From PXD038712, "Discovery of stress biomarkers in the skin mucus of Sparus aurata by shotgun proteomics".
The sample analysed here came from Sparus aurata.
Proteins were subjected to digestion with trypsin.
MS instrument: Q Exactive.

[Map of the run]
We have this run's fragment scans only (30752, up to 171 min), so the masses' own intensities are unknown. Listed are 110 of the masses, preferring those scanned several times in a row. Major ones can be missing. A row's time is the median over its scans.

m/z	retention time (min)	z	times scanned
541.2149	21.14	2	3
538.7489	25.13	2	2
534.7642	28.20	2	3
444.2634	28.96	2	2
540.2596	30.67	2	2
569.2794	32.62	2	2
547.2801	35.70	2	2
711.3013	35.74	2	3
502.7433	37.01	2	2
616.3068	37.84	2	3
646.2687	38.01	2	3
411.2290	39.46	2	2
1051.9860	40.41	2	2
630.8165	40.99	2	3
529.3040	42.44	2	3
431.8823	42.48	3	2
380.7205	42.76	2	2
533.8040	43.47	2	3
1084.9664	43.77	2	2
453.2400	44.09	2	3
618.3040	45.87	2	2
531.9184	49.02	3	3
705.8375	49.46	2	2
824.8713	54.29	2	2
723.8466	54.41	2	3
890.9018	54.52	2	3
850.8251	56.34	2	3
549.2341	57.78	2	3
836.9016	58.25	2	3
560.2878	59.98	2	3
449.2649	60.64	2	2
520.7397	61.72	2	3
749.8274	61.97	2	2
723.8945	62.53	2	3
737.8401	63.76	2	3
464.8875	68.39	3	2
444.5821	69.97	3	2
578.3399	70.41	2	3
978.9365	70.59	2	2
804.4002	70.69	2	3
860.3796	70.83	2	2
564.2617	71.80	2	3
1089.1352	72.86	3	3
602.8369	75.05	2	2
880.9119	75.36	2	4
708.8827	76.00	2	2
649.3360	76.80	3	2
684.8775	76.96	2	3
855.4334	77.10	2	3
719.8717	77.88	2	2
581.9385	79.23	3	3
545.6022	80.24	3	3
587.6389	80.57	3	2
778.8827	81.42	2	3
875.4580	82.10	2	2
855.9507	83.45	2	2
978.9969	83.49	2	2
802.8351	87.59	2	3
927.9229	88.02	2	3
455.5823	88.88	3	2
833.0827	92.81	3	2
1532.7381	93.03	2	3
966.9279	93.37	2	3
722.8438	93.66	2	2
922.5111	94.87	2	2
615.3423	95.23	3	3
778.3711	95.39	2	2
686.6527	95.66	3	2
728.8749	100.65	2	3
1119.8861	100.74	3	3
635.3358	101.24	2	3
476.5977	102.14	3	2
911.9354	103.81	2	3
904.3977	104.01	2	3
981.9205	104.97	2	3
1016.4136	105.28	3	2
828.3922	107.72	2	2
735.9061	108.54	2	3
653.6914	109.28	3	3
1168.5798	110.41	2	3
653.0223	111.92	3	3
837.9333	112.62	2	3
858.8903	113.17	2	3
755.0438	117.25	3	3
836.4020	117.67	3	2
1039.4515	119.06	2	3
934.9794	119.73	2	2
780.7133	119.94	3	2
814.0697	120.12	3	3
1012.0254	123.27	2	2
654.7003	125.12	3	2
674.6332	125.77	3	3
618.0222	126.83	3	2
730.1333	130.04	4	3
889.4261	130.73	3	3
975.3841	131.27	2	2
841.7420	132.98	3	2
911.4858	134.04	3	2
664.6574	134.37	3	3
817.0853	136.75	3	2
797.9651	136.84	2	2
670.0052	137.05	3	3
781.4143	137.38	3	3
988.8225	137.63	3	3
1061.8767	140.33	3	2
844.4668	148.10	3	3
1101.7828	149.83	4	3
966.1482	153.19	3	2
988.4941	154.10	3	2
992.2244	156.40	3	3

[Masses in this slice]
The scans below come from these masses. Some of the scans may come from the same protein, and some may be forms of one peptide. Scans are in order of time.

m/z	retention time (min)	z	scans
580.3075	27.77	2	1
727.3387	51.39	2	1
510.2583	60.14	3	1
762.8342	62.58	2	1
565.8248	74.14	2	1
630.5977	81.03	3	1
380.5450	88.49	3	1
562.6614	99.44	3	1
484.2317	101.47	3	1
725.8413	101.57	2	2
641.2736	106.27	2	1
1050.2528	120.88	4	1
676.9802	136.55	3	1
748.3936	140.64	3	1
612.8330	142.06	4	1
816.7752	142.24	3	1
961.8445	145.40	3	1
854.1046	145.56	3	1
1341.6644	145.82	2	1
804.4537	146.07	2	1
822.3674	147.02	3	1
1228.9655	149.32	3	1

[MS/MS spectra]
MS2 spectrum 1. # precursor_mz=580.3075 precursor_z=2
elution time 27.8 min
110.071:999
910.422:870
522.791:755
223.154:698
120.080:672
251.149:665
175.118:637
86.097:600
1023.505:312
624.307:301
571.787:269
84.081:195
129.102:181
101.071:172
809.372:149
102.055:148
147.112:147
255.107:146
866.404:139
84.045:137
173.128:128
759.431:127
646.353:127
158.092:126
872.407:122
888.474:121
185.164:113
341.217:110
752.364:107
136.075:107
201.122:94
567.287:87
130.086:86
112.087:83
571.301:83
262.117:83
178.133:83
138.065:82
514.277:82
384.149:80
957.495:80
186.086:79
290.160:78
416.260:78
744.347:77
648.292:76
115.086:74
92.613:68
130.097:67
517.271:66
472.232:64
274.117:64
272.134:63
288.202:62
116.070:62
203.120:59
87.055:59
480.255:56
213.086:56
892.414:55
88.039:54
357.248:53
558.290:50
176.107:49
Ranked matches:
* DREITEQIR - 0.99
Fragment assignments: 84.045: immonium E-H2O, 86.097: immonium L/I, 88.039: a1, 101.071: immonium Q, 102.055: immonium E, 112.087: immonium R-NH3, 158.092: y1-NH3, 175.118: y1, 255.107: b2-NH3, 272.134: b2, 288.202: y2, 384.149: b3-NH3, 416.260: y3, 514.277: y8-NH3++, 522.791: y8++, 571.301: precursor-H2O++, 571.787: precursor-NH3++, 646.353: y5, 744.347: b6, 759.431: y6, 872.407: b7, 888.474: y7
Probable co-eluting peptide: HLTYENVER (2+, m/z 580.79): 251.149: b2, 517.271: y4, 809.372: y6, 910.422: y7, 1023.505: y8

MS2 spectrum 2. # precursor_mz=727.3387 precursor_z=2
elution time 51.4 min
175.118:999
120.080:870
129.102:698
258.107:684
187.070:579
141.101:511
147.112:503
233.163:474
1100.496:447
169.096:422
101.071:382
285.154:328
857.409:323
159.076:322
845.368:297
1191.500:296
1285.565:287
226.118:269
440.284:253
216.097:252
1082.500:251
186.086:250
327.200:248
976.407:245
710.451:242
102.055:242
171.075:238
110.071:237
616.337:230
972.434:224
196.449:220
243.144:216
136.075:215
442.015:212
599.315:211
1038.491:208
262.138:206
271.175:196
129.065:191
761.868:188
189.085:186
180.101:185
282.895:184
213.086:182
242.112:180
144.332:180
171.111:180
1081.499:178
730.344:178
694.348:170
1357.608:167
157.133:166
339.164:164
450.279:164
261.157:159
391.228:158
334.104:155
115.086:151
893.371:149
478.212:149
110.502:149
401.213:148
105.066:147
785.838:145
Ranked matches:
* PAGQGADYEDFKR - 0.99
Fragment assignments: 101.071: immonium Q, 102.055: immonium E, 120.080: immonium F, 136.075: immonium Y, 141.101: a2, 169.096: b2, 175.118: y1, 226.118: b3, 450.279: y3, 478.212: y7-NH3++, 694.348: y5, 857.409: y6, 972.434: y7, 1100.496: y9, 1285.565: y11

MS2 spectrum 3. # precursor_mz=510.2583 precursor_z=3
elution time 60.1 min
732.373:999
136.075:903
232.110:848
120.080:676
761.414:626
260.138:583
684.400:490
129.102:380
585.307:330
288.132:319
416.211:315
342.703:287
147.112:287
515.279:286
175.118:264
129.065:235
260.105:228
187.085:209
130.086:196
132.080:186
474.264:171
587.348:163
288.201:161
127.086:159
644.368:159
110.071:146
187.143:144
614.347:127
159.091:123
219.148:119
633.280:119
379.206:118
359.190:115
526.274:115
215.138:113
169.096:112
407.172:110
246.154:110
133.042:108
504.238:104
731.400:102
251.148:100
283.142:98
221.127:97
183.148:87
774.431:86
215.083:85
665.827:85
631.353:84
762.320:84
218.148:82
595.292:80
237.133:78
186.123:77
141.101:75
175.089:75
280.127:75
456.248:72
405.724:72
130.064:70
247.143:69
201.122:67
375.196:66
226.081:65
Ranked matches: no confident match

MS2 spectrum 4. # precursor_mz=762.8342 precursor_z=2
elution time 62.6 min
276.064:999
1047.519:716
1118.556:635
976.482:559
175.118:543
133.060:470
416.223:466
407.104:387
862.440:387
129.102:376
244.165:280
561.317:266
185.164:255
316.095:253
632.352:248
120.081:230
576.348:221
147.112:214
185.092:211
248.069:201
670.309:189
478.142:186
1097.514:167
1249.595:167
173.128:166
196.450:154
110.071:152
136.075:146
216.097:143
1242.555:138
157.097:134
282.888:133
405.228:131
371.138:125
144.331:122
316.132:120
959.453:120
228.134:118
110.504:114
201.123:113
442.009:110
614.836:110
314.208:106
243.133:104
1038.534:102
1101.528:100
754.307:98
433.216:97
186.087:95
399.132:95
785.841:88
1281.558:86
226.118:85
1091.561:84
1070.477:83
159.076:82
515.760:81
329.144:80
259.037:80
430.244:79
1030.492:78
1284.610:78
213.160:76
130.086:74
Ranked matches:
* DC[Carbamidomethyl]MAANTEAGVMVR - 0.99
Fragment assignments: 129.102: GV-CO internal, 157.097: GV internal, 175.118: y1, 186.087: AN internal, 216.097: NT internal, 228.134: AGV internal, 248.069: a2, 276.064: b2, 405.228: y3, 407.104: b3, 478.142: b4, 561.317: y5, 632.352: y6, 862.440: y8, 959.453: y9-NH3, 976.482: y9, 1030.492: y10-NH3, 1047.519: y10, 1101.528: y11-NH3, 1118.556: y11, 1249.595: y12

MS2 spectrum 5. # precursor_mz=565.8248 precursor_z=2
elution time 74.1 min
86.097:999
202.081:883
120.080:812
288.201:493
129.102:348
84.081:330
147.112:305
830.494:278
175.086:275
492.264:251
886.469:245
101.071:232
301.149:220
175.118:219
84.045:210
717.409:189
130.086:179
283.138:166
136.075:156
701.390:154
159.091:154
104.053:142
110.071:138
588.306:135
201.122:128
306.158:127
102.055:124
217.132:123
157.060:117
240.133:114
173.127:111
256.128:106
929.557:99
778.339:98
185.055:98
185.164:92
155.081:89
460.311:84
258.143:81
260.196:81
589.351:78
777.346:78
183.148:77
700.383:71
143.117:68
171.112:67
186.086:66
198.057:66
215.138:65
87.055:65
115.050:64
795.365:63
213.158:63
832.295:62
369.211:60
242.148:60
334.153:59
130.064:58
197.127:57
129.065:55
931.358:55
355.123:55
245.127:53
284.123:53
Ranked matches:
* SNVLQESLIK - 0.99
Fragment assignments: 84.045: immonium E-H2O, 84.081: immonium K-NH3, 86.097: immonium L/I, 87.055: immonium N, 101.071: immonium Q, 102.055: immonium E, 129.102: y1-H2O, 130.086: y1-NH3, 147.112: y1, 185.055: b2-NH3, 202.081: b2, 260.196: y2, 283.138: b3-H2O, 284.123: b3-NH3, 301.149: b3, 460.311: y4, 589.351: y5, 700.383: y6-NH3, 717.409: y6, 830.494: y7, 929.557: y8

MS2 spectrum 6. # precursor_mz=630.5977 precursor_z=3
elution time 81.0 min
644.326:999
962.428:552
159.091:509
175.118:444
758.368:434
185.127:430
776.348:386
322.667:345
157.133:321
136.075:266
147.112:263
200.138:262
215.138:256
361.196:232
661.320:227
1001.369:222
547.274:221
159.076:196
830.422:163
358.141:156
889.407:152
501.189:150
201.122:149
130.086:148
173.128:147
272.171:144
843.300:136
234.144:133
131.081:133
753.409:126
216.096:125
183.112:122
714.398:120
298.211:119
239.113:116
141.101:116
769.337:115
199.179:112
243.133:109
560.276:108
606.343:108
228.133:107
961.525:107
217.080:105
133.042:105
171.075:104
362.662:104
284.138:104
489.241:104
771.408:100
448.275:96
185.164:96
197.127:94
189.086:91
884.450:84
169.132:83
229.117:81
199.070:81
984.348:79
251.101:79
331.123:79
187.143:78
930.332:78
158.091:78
Ranked matches:
* ASC[Carbamidomethyl]THTNNDMNPWWR - 0.99
Fragment assignments: 131.081: a2, 133.042: immonium C(cam), 158.091: y1-NH3, 159.076: b2, 159.091: immonium W, 175.118: y1, 322.667: y4++, 361.196: y2, 501.189: b9++, 547.274: y3, 644.326: y4, 758.368: y5, 889.407: y6, 984.348: b9-NH3, 1001.369: b9
Probable co-eluting peptide: LAIWDTAGQER (2+, m/z 630.32): 185.127: b2, 298.211: b3, 489.241: y4, 560.276: y5, 661.320: y6, 776.348: y7, 962.428: y8

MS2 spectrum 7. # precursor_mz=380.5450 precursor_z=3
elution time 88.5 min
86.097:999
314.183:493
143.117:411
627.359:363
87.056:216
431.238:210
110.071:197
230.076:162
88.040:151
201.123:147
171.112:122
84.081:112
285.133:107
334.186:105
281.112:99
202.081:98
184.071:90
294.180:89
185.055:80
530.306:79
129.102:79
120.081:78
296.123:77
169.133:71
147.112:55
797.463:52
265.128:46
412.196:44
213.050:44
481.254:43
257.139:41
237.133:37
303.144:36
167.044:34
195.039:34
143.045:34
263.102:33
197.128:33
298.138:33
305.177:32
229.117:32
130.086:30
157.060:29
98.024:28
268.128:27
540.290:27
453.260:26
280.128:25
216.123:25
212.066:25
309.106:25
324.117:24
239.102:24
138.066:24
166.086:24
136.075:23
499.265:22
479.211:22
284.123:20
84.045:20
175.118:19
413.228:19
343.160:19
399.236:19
Ranked matches:
* NDIGLPVHFK - 0.99
Fragment assignments: 84.081: immonium K-NH3, 86.097: immonium L/I, 87.056: a1, 88.040: immonium D, 110.071: immonium H, 120.081: immonium F, 129.102: y1-H2O, 130.086: y1-NH3, 143.117: IG-CO internal, 147.112: y1, 169.133: PV-CO internal, 171.112: IG internal, 197.128: PV internal, 201.123: DI-CO internal, 202.081: a2, 212.066: b2-H2O, 213.050: b2-NH3, 216.123: y3++, 229.117: DI internal, 230.076: b2, 237.133: VH internal, 257.139: HF-CO internal, 285.133: HF internal, 294.180: y2, 314.183: y5++, 334.186: PVH internal, 343.160: b3, 399.236: y7++, 413.228: y3-H2O, 431.238: y3, 481.254: PVHF internal, 530.306: y4, 627.359: y5, 797.463: y7

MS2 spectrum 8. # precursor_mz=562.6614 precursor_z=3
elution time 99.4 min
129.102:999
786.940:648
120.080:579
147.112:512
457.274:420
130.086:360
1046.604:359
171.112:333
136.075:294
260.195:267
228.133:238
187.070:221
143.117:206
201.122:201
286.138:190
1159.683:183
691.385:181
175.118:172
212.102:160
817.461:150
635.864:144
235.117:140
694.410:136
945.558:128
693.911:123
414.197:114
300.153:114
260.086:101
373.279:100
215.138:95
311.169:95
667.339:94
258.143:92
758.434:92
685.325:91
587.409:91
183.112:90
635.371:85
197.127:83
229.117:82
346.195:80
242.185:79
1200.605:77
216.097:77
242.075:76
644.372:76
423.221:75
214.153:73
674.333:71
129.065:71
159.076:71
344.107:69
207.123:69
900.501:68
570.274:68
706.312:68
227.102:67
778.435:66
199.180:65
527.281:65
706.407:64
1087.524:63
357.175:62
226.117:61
Ranked matches:
* IGEVQITKDDTLLLK - 0.99
Fragment assignments: 129.102: y1-H2O, 130.086: y1-NH3, 143.117: a2, 147.112: y1, 159.076: GE-CO internal, 171.112: b2, 187.070: GE internal, 197.127: IT-H2O internal, 201.122: EV-CO internal, 215.138: IT internal, 228.133: VQ internal, 229.117: EV internal, 242.185: y2-H2O, 260.195: y2, 286.138: GEV internal, 300.153: b3, 357.175: EVQ internal, 373.279: y3, 414.197: GEVQ internal, 527.281: b5, 587.409: y5, 635.371: y11-H2O++, 635.864: y11-NH3++, 644.372: y11++, 693.911: y12++, 694.410: y12++ 13C, 758.434: y13++, 778.435: y14-NH3++, 786.940: y14++, 817.461: y7, 945.558: y8, 1046.604: y9, 1159.683: y10, 1200.605: b11

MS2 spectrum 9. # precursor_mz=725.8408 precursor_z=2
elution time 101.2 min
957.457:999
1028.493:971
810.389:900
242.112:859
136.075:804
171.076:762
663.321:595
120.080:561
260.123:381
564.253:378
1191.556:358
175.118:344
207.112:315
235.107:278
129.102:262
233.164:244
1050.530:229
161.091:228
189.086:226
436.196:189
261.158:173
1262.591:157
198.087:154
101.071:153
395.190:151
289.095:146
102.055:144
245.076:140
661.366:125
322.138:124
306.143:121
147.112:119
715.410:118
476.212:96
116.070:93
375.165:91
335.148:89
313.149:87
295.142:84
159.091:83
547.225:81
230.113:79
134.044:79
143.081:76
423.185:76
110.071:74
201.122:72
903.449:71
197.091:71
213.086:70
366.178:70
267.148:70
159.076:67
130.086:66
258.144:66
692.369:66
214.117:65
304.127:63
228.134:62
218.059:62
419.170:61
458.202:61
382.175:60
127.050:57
Ranked matches:
* TSAYAFFVQTC[Carbamidomethyl]R - 0.99
Fragment assignments: 101.071: immonium Q, 120.080: immonium F, 136.075: immonium Y, 159.076: SA internal, 161.091: a2, 171.076: b2-H2O, 175.118: y1, 189.086: b2, 207.112: AY-CO internal, 228.134: VQ internal, 230.113: QT internal, 235.107: AY internal, 242.112: b3-H2O, 260.123: b3, 267.148: FF-CO internal, 295.142: FF internal, 304.127: SAY-H2O internal, 306.143: AYA internal, 322.138: SAY internal, 335.148: y2, 366.178: AFF internal, 382.175: YAF internal, 395.190: a4, 419.170: y3-NH3, 423.185: b4, 436.196: y3, 476.212: b5-H2O, 547.225: y4-NH3, 564.253: y4, 663.321: y5, 810.389: y6, 957.457: y7, 1028.493: y8, 1191.556: y9, 1262.591: y10

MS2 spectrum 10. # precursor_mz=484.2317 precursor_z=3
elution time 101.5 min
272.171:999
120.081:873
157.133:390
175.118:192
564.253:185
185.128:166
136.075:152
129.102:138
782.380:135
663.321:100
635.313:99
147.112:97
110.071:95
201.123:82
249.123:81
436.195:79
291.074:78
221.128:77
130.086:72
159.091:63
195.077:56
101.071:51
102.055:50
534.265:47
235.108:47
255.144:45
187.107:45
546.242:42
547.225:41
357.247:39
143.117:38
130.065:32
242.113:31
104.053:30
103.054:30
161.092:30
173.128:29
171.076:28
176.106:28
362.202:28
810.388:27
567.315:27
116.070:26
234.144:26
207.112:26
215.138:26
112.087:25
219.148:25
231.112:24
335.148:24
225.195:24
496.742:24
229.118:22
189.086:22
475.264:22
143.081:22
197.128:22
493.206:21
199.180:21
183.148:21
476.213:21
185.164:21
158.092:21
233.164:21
Same neutral mass as scan 9, at another charge and at about the same time. Recurring here: scan 9's b2, y1, y2, y3, y4, y5 and y6.
Ranked matches:
* TSAYAFFVQTC[Carbamidomethyl]R - 0.99
Fragment assignments: 101.071: immonium Q, 112.087: immonium R-NH3, 120.081: immonium F, 136.075: immonium Y, 158.092: y1-NH3, 161.092: a2, 171.076: b2-H2O, 175.118: y1, 189.086: b2, 242.113: b3-H2O, 335.148: y2, 436.195: y3, 476.213: b5-H2O, 546.242: y4-H2O, 547.225: y4-NH3, 564.253: y4, 663.321: y5, 810.388: y6

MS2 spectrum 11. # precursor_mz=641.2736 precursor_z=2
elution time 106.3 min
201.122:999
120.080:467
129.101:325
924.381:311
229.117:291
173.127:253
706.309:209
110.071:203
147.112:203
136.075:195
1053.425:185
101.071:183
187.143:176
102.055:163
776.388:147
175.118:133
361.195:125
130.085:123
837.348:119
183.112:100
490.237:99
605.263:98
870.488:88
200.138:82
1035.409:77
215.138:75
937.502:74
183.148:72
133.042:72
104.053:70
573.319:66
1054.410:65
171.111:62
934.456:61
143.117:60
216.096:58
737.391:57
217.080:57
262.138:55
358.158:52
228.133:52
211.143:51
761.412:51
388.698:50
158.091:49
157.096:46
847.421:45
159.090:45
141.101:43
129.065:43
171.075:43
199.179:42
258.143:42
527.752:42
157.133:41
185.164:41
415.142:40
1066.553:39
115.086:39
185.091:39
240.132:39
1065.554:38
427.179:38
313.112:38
Ranked matches:
* DLESMTDEWR - 0.99
Fragment assignments: 102.055: immonium E, 104.053: immonium M, 158.091: y1-NH3, 159.090: immonium W, 175.118: y1, 201.122: a2, 229.117: b2, 358.158: b3, 361.195: y2, 427.179: b4-H2O, 490.237: y3, 605.263: y4, 706.309: y5, 837.348: y6, 924.381: y7, 1035.409: y8-H2O, 1053.425: y8

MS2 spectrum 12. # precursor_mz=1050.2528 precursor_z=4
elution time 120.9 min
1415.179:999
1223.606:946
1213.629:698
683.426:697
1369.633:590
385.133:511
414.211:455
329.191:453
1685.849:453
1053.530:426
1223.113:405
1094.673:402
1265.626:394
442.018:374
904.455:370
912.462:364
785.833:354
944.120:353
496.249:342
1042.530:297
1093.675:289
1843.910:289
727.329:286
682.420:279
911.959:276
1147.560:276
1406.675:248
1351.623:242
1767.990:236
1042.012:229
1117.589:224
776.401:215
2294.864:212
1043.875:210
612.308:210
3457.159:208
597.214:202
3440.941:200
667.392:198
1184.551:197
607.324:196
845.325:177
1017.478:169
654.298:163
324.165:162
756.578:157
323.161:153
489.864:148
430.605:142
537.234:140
Ranked matches: no reliable match

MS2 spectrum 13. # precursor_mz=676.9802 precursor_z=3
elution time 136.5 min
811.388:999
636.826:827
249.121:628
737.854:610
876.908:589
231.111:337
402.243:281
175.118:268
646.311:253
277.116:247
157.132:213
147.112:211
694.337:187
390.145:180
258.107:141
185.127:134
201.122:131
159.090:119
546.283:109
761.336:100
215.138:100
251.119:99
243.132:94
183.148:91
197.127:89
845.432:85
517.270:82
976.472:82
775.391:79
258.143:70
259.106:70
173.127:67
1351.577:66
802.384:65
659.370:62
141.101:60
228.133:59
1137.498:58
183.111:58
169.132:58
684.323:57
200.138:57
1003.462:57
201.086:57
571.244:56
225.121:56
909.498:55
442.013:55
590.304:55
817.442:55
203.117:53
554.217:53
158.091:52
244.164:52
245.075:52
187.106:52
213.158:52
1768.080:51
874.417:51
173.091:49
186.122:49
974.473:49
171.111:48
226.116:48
Ranked matches:
* EFMFSDLRELDEDNIR - 0.99
Fragment assignments: 158.091: y1-NH3, 175.118: y1, 200.138: NI-CO internal, 215.138: EL-CO internal, 225.121: EL-H2O internal, 228.133: NI internal, 243.132: EL internal, 245.075: DE internal, 249.121: a2, 259.106: b2-H2O, 277.116: b2, 390.145: b3-H2O, 402.243: y3, 517.270: y4, 636.826: y10++, 646.311: y5, 694.337: y11++, 737.854: y12++, 761.336: y6, 802.384: y13-H2O++, 811.388: y13++, 874.417: y7, 876.908: y14++, 1003.462: y8, 1137.498: b9-H2O

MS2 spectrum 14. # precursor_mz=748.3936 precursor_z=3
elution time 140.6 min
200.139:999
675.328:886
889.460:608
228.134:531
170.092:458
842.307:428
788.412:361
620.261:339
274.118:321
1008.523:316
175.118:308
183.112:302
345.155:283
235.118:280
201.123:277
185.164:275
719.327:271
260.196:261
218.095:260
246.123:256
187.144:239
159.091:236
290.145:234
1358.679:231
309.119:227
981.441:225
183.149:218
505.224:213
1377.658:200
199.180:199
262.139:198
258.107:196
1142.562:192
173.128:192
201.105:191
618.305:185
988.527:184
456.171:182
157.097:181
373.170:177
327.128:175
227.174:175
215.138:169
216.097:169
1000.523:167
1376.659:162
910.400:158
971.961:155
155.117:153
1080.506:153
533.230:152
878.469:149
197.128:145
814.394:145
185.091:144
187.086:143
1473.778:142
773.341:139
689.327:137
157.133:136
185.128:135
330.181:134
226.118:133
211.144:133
Ranked matches:
* NLTAEQIKEDLVTLGLNEDK - 0.99
Fragment assignments: 200.139: a2, 228.134: b2, 262.139: y2, 373.170: y3-H2O, 505.224: y4, 618.305: y5, 675.328: y6, 788.412: y7, 889.460: y8, 988.527: y9, 1008.523: y18++, 1142.562: b10, 1473.778: y13

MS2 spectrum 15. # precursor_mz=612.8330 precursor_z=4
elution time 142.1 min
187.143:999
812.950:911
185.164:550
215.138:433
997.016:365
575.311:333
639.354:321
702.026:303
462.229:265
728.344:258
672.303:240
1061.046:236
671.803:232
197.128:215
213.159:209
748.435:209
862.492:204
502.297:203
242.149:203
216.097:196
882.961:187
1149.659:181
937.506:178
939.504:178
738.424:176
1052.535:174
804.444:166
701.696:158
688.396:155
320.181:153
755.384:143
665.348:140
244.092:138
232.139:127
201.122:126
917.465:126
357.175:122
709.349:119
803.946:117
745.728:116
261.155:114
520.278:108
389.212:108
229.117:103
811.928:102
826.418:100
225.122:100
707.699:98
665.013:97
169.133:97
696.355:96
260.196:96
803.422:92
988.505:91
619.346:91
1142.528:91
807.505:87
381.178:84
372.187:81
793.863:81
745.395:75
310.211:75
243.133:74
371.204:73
Ranked matches:
* LTIQDLIERQEEEIVHLQNK - 0.99
Fragment assignments: 187.143: a2, 197.128: b2-H2O, 215.138: b2, 261.155: y2, 310.211: b3-H2O, 320.181: y5++, 357.175: IQD internal, 371.204: y3-H2O, 372.187: y3-NH3, 389.212: y3, 502.297: y4, 639.354: y5, 665.013: y16+++, 665.348: y16+++ 13C, 707.699: y17+++, 738.424: y6, 745.395: y18+++, 745.728: y18+++ 13C, 826.418: y13++, 882.961: y14++, 939.504: y15++, 988.505: y16-NH3++, 997.016: y16++, 1052.535: y17-NH3++, 1061.046: y17++

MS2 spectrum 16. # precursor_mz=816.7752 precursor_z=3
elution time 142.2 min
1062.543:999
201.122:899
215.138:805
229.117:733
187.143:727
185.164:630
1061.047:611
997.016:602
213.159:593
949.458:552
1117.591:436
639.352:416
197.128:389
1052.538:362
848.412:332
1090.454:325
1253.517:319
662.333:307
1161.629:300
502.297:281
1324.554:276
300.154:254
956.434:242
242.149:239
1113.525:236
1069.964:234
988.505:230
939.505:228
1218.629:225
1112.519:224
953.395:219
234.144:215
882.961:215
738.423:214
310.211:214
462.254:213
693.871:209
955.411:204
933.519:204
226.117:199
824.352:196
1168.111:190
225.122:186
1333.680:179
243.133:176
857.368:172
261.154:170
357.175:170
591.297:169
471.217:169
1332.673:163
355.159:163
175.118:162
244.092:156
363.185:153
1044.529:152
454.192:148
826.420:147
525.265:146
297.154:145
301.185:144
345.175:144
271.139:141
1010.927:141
The same neutral mass as scan 15, at another charge and at about the same time. Shared peaks include that scan's y4, y5, y6, y13++, y14++, y15++, y16++ and y17++.
Ranked matches:
* LTIQDLIERQEEEIVHLQNK - 0.99
Fragment assignments: 187.143: a2, 197.128: b2-H2O, 215.138: b2, 261.154: y2, 310.211: b3-H2O, 357.175: IQD internal, 502.297: y4, 639.352: y5, 738.423: y6, 826.420: y13++, 882.961: y14++, 939.505: y15++, 988.505: y16-NH3++, 997.016: y16++, 1052.538: y17-NH3++, 1061.047: y17++, 1117.591: y18++, 1168.111: y19++

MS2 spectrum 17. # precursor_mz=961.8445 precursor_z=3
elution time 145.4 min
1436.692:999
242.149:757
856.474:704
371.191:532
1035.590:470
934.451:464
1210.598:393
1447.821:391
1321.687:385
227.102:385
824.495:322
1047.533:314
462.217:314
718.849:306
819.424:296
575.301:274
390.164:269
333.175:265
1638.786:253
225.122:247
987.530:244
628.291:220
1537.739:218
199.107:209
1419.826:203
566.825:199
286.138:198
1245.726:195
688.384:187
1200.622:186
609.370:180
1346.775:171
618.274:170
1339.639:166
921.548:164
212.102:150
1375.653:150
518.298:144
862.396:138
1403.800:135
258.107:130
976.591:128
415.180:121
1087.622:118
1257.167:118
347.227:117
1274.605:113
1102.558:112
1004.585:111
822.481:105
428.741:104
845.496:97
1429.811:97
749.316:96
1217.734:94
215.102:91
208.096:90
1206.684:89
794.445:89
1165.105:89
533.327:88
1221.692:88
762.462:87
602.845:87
Ranked matches:
* LQEIALRPNPLTTPEYIDMLIEGEK - 0.99
Fragment assignments: 199.107: TP internal, 212.102: PN internal, 225.122: b2-NH3, 227.102: PE internal, 242.149: b2, 258.107: QE internal, 333.175: y3, 371.191: b3, 390.164: PEY internal, 462.217: y4, 518.298: b9++, 566.825: b10++, 575.301: y5, 618.274: PEYID internal, 688.384: y6, 718.849: y12++, 749.316: PEYIDM internal, 819.424: y7, 824.495: b7, 921.548: b8, 934.451: y8, 1035.590: b9, 1047.533: y9, 1165.105: y20++, 1200.622: y21++, 1210.598: y10, 1217.734: a11, 1245.726: b11, 1257.167: y22++, 1321.687: y23++, 1339.639: y11, 1346.775: b12, 1419.826: a13, 1429.811: b13-H2O, 1436.692: y12, 1447.821: b13, 1537.739: y13, 1638.786: y14

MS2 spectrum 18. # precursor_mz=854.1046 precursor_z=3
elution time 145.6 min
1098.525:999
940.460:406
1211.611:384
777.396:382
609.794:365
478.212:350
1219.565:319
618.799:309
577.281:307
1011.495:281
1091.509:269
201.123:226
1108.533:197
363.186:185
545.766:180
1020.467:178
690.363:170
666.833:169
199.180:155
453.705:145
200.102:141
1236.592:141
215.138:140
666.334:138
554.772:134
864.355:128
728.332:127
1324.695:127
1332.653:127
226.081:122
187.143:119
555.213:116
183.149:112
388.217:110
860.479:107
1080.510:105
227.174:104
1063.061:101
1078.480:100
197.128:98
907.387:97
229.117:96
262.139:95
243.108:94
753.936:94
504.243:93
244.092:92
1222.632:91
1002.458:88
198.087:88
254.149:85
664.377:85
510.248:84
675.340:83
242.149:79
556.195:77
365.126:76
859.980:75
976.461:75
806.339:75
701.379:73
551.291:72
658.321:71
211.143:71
Ranked matches:
* QNTNDIHTLAQLISAYSLVDTDK - 0.99
Fragment assignments: 187.143: TL-CO internal, 197.128: TL-H2O internal, 199.180: LI-CO internal, 200.102: AQ internal, 201.123: IS internal, 215.138: TL internal, 226.081: b2-NH3, 227.174: LI internal, 229.117: DI internal, 242.149: QL internal, 243.108: b2, 262.139: y2, 363.186: y3, 453.705: b8-H2O++, 478.212: y4, 510.248: b9-H2O++, 545.766: b10-H2O++, 554.772: b10++, 555.213: b5-H2O, 556.195: b5-NH3, 577.281: y5, 609.794: b11-H2O++, 618.799: b11++, 666.334: b12-H2O++, 666.833: b12-NH3++, 675.340: b12++, 690.363: y6, 777.396: y7, 806.339: b7-NH3, 907.387: b8-NH3, 940.460: y8, 1011.495: y9, 1020.467: b9-NH3, 1080.510: y10-H2O, 1091.509: b10-NH3, 1098.525: y10, 1108.533: b10, 1211.611: y11, 1219.565: b11-NH3, 1236.592: b11, 1324.695: y12, 1332.653: b12-NH3

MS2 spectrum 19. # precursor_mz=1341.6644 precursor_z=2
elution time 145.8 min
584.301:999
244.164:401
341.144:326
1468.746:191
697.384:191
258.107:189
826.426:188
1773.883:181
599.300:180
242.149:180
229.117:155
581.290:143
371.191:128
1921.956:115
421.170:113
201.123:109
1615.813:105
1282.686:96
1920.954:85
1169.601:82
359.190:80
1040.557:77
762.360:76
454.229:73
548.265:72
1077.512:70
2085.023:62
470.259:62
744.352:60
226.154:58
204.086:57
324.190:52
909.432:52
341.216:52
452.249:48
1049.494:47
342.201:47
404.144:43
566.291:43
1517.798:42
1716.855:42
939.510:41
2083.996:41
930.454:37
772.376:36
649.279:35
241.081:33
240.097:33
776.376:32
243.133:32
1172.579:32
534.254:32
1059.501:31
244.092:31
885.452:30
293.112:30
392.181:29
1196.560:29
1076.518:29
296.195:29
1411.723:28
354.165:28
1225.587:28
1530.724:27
Ranked matches:
* EVIQEYFGTFGEIETIELPQDPK - 0.99
Fragment assignments: 201.123: a2, 226.154: y2-H2O, 229.117: b2, 240.097: QE-H2O internal, 242.149: IQ internal, 243.133: EI internal, 244.092: QD internal, 244.164: y2, 258.107: QE internal, 293.112: EY internal, 324.190: b3-H2O, 341.144: PQD internal, 341.216: VIQ internal, 342.201: b3, 359.190: y3, 371.191: IQE internal, 421.170: QEY internal, 452.249: b4-H2O, 454.229: LPQD internal, 470.259: b4, 534.254: IQEY internal, 566.291: y5-H2O, 581.290: b5-H2O, 584.301: y5, 599.300: b5, 697.384: y6, 744.352: b6-H2O, 762.360: b6, 826.426: y7, 909.432: b7, 939.510: y8, 1040.557: y9, 1049.494: b9-H2O, 1169.601: y10, 1196.560: b10-H2O, 1282.686: y11, 1411.723: y12, 1468.746: y13, 1615.813: y14, 1716.855: y15, 1773.883: y16, 1920.954: y17, 1921.956: y17 13C, 2083.996: y18

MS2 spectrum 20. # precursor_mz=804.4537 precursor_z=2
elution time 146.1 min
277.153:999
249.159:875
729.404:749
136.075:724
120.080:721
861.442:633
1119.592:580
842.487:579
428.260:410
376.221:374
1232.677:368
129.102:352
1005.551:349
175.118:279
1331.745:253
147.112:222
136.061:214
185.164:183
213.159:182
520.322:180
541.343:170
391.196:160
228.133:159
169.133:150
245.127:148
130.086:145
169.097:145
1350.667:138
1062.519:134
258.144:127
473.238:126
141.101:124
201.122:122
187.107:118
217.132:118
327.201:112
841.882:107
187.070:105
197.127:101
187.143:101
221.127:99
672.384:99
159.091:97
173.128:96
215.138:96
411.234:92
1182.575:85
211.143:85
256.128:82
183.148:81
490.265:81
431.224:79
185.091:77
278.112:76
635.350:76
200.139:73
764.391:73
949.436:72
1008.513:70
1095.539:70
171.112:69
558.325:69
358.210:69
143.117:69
Ranked matches:
* YIVLNYLGMLPVGR - 0.99
Fragment assignments: 136.075: immonium Y, 143.117: LG-CO internal, 169.133: PV-CO internal, 171.112: LG internal, 175.118: y1, 183.148: LP-CO internal, 185.164: IV-CO internal, 197.127: PV internal, 200.139: LN-CO internal, 211.143: LP internal, 213.159: IV internal, 228.133: LN internal, 249.159: a2, 277.153: b2, 278.112: NY internal, 327.201: VLN internal, 358.210: b3-H2O, 376.221: b3, 391.196: LNY internal, 411.234: y4-NH3, 428.260: y4, 490.265: VLNY internal, 541.343: y5, 672.384: y6, 729.404: y7, 842.487: y8, 1005.551: y9, 1119.592: y10, 1232.677: y11, 1331.745: y12

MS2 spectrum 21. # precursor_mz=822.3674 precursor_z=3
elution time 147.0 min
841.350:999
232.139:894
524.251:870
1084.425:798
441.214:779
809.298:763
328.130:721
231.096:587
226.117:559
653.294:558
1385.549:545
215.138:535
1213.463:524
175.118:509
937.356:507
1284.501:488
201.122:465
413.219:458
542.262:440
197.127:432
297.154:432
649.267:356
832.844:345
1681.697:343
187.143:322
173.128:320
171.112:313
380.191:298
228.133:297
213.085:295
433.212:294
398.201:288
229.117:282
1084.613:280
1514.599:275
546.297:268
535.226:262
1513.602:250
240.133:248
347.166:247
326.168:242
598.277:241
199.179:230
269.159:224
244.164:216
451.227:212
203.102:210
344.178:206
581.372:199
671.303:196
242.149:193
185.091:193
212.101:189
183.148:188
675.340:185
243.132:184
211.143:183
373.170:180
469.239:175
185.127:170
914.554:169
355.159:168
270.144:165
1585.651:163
Ranked matches:
* C[Pyro-carbamidomethyl]ALITEIPAGATAEFQC[Carbamidomethyl]NGMDGR - 0.70
Fragment assignments: 175.118: y1, 183.148: IP-CO internal, 185.127: AL internal, 187.143: IT-CO internal, 197.127: IT-H2O internal, 211.143: IP internal, 215.138: IT internal, 226.117: PAG internal, 231.096: y4-NH3++, 232.139: y2, 243.132: EI internal, 297.154: PAGA internal, 326.168: ITE-H2O internal, 328.130: b3, 344.178: ITE internal, 347.166: y3, 373.170: ATAE internal, 398.201: PAGAT internal, 413.219: a4, 441.214: b4, 469.239: PAGATA internal, 524.251: b5-H2O, 535.226: y5, 542.262: b5, 649.267: y6, 653.294: b6-H2O, 671.303: b6, 809.298: y7, 832.844: y16-NH3++, 841.350: y16++, 937.356: y8, 1084.425: y9, 1213.463: y10, 1284.501: y11, 1385.549: y12, 1513.602: y14, 1514.599: y14 13C, 1681.697: y16

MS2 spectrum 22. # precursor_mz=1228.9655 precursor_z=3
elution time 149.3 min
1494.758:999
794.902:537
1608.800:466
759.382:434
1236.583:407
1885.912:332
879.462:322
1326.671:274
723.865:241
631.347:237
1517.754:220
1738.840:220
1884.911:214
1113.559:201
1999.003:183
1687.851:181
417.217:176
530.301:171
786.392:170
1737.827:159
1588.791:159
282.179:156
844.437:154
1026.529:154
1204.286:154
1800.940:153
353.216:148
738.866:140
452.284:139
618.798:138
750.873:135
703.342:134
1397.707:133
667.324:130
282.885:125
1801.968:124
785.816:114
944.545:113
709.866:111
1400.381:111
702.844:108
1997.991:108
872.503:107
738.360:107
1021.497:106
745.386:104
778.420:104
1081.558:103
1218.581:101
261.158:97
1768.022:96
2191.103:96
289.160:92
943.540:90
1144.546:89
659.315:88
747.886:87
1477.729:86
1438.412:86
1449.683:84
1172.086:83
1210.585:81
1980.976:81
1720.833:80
Ranked matches:
* IGNSLQDHGVTNPLAAVIFENPAVNSFTFTLQNR - 0.99
Fragment assignments: 261.158: IF internal, 282.179: PLA internal, 289.160: y2, 353.216: PLAA internal, 417.217: y3, 452.284: PLAAV internal, 530.301: y4, 618.798: b12++, 631.347: y5, 667.324: b13++, 723.865: b14++, 747.886: y13++, 750.873: b15-NH3++, 759.382: b15++, 778.420: y6, 786.392: b16-NH3++, 794.902: b16++, 844.437: b17++, 879.462: y7, 1021.497: b10, 1026.529: y8, 1113.559: y9, 1210.585: y10-NH3, 1218.581: b12-H2O, 1236.583: b12, 1326.671: y11, 1397.707: y12, 1477.729: y13-NH3, 1494.758: y13, 1517.754: b15, 1588.791: b16, 1608.800: y14, 1687.851: b17, 1737.827: y15, 1738.840: y15 13C, 1800.940: b18, 1884.911: y16, 1885.912: y16 13C, 1980.976: y17-NH3, 1997.991: y17, 1999.003: y17 13C, 2191.103: b21

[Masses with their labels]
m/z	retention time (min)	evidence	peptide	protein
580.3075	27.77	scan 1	DREITEQIR	Uncharacterized LOC115571939 (A0A671WYR0)
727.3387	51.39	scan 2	PAGQGADYEDFKR	COTL1
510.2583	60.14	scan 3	no label	-
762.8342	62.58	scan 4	DC[Carbamidomethyl]MAANTEAGVMVR	AK4
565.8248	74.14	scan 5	SNVLQESLIK	MTMR9
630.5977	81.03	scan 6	ASC[Carbamidomethyl]THTNNDMNPWWR	F-lectin (A0A190KRF1)
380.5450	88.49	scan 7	NDIGLPVHFK	Uncharacterized LOC115571939 (A0A671WYR0)
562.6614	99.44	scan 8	IGEVQITKDDTLLLK	HSPD1
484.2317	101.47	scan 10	TSAYAFFVQTC[Carbamidomethyl]R	hmgb2b
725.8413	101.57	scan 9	TSAYAFFVQTC[Carbamidomethyl]R	hmgb2b
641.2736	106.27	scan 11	DLESMTDEWR	MTMR9
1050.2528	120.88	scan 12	no label	-
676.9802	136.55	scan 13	EFMFSDLRELDEDNIR	COTL1
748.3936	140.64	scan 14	NLTAEQIKEDLVTLGLNEDK	COMMD7
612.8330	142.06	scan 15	LTIQDLIERQEEEIVHLQNK	Uncharacterized LOC115571939 (A0A671WYR0)
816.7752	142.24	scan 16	LTIQDLIERQEEEIVHLQNK	Uncharacterized LOC115571939 (A0A671WYR0)
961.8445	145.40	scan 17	LQEIALRPNPLTTPEYIDMLIEGEK	Uncharacterized LOC115571939 (A0A671WYR0)
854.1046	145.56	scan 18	QNTNDIHTLAQLISAYSLVDTDK	SRP72
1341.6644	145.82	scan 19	EVIQEYFGTFGEIETIELPQDPK	HNRNPAB
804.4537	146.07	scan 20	YIVLNYLGMLPVGR	bcl2l13
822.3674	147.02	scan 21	C[Pyro-carbamidomethyl]ALITEIPAGATAEFQC[Carbamidomethyl]NGMDGR (uncertain)	F-lectin (A0A190KRF1), if the peptide is right
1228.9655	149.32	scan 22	IGNSLQDHGVTNPLAAVIFENPAVNSFTFTLQNR	F-lectin (A0A190KRF1)

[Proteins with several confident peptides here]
- Scans 1, 7, 15, 16 and 17: 4 peptides of Uncharacterized LOC115571939 (LOC115571939, A0A671WYR0). These scans cover residues 845-853, 930-939, 1149-1168 and 1183-1207 of its 1270 residues.
- Scans 2 and 13: 2 peptides of Coactosin-like protein (COTL1, A0A671UQZ4). These scans cover residues 38-50 and 111-126 of its 142 residues.
- Scans 5 and 11: 2 peptides of Myotubularin-related protein 9 (MTMR9, A0A671VPJ0). These scans cover residues 135-144 and 271-280 of its 549 residues.
- Scans 6 and 22: 2 peptides of F-lectin (A0A190KRF1). These scans cover residues 105-138 and 205-219 of its 312 residues. Scan 21 may belong here too.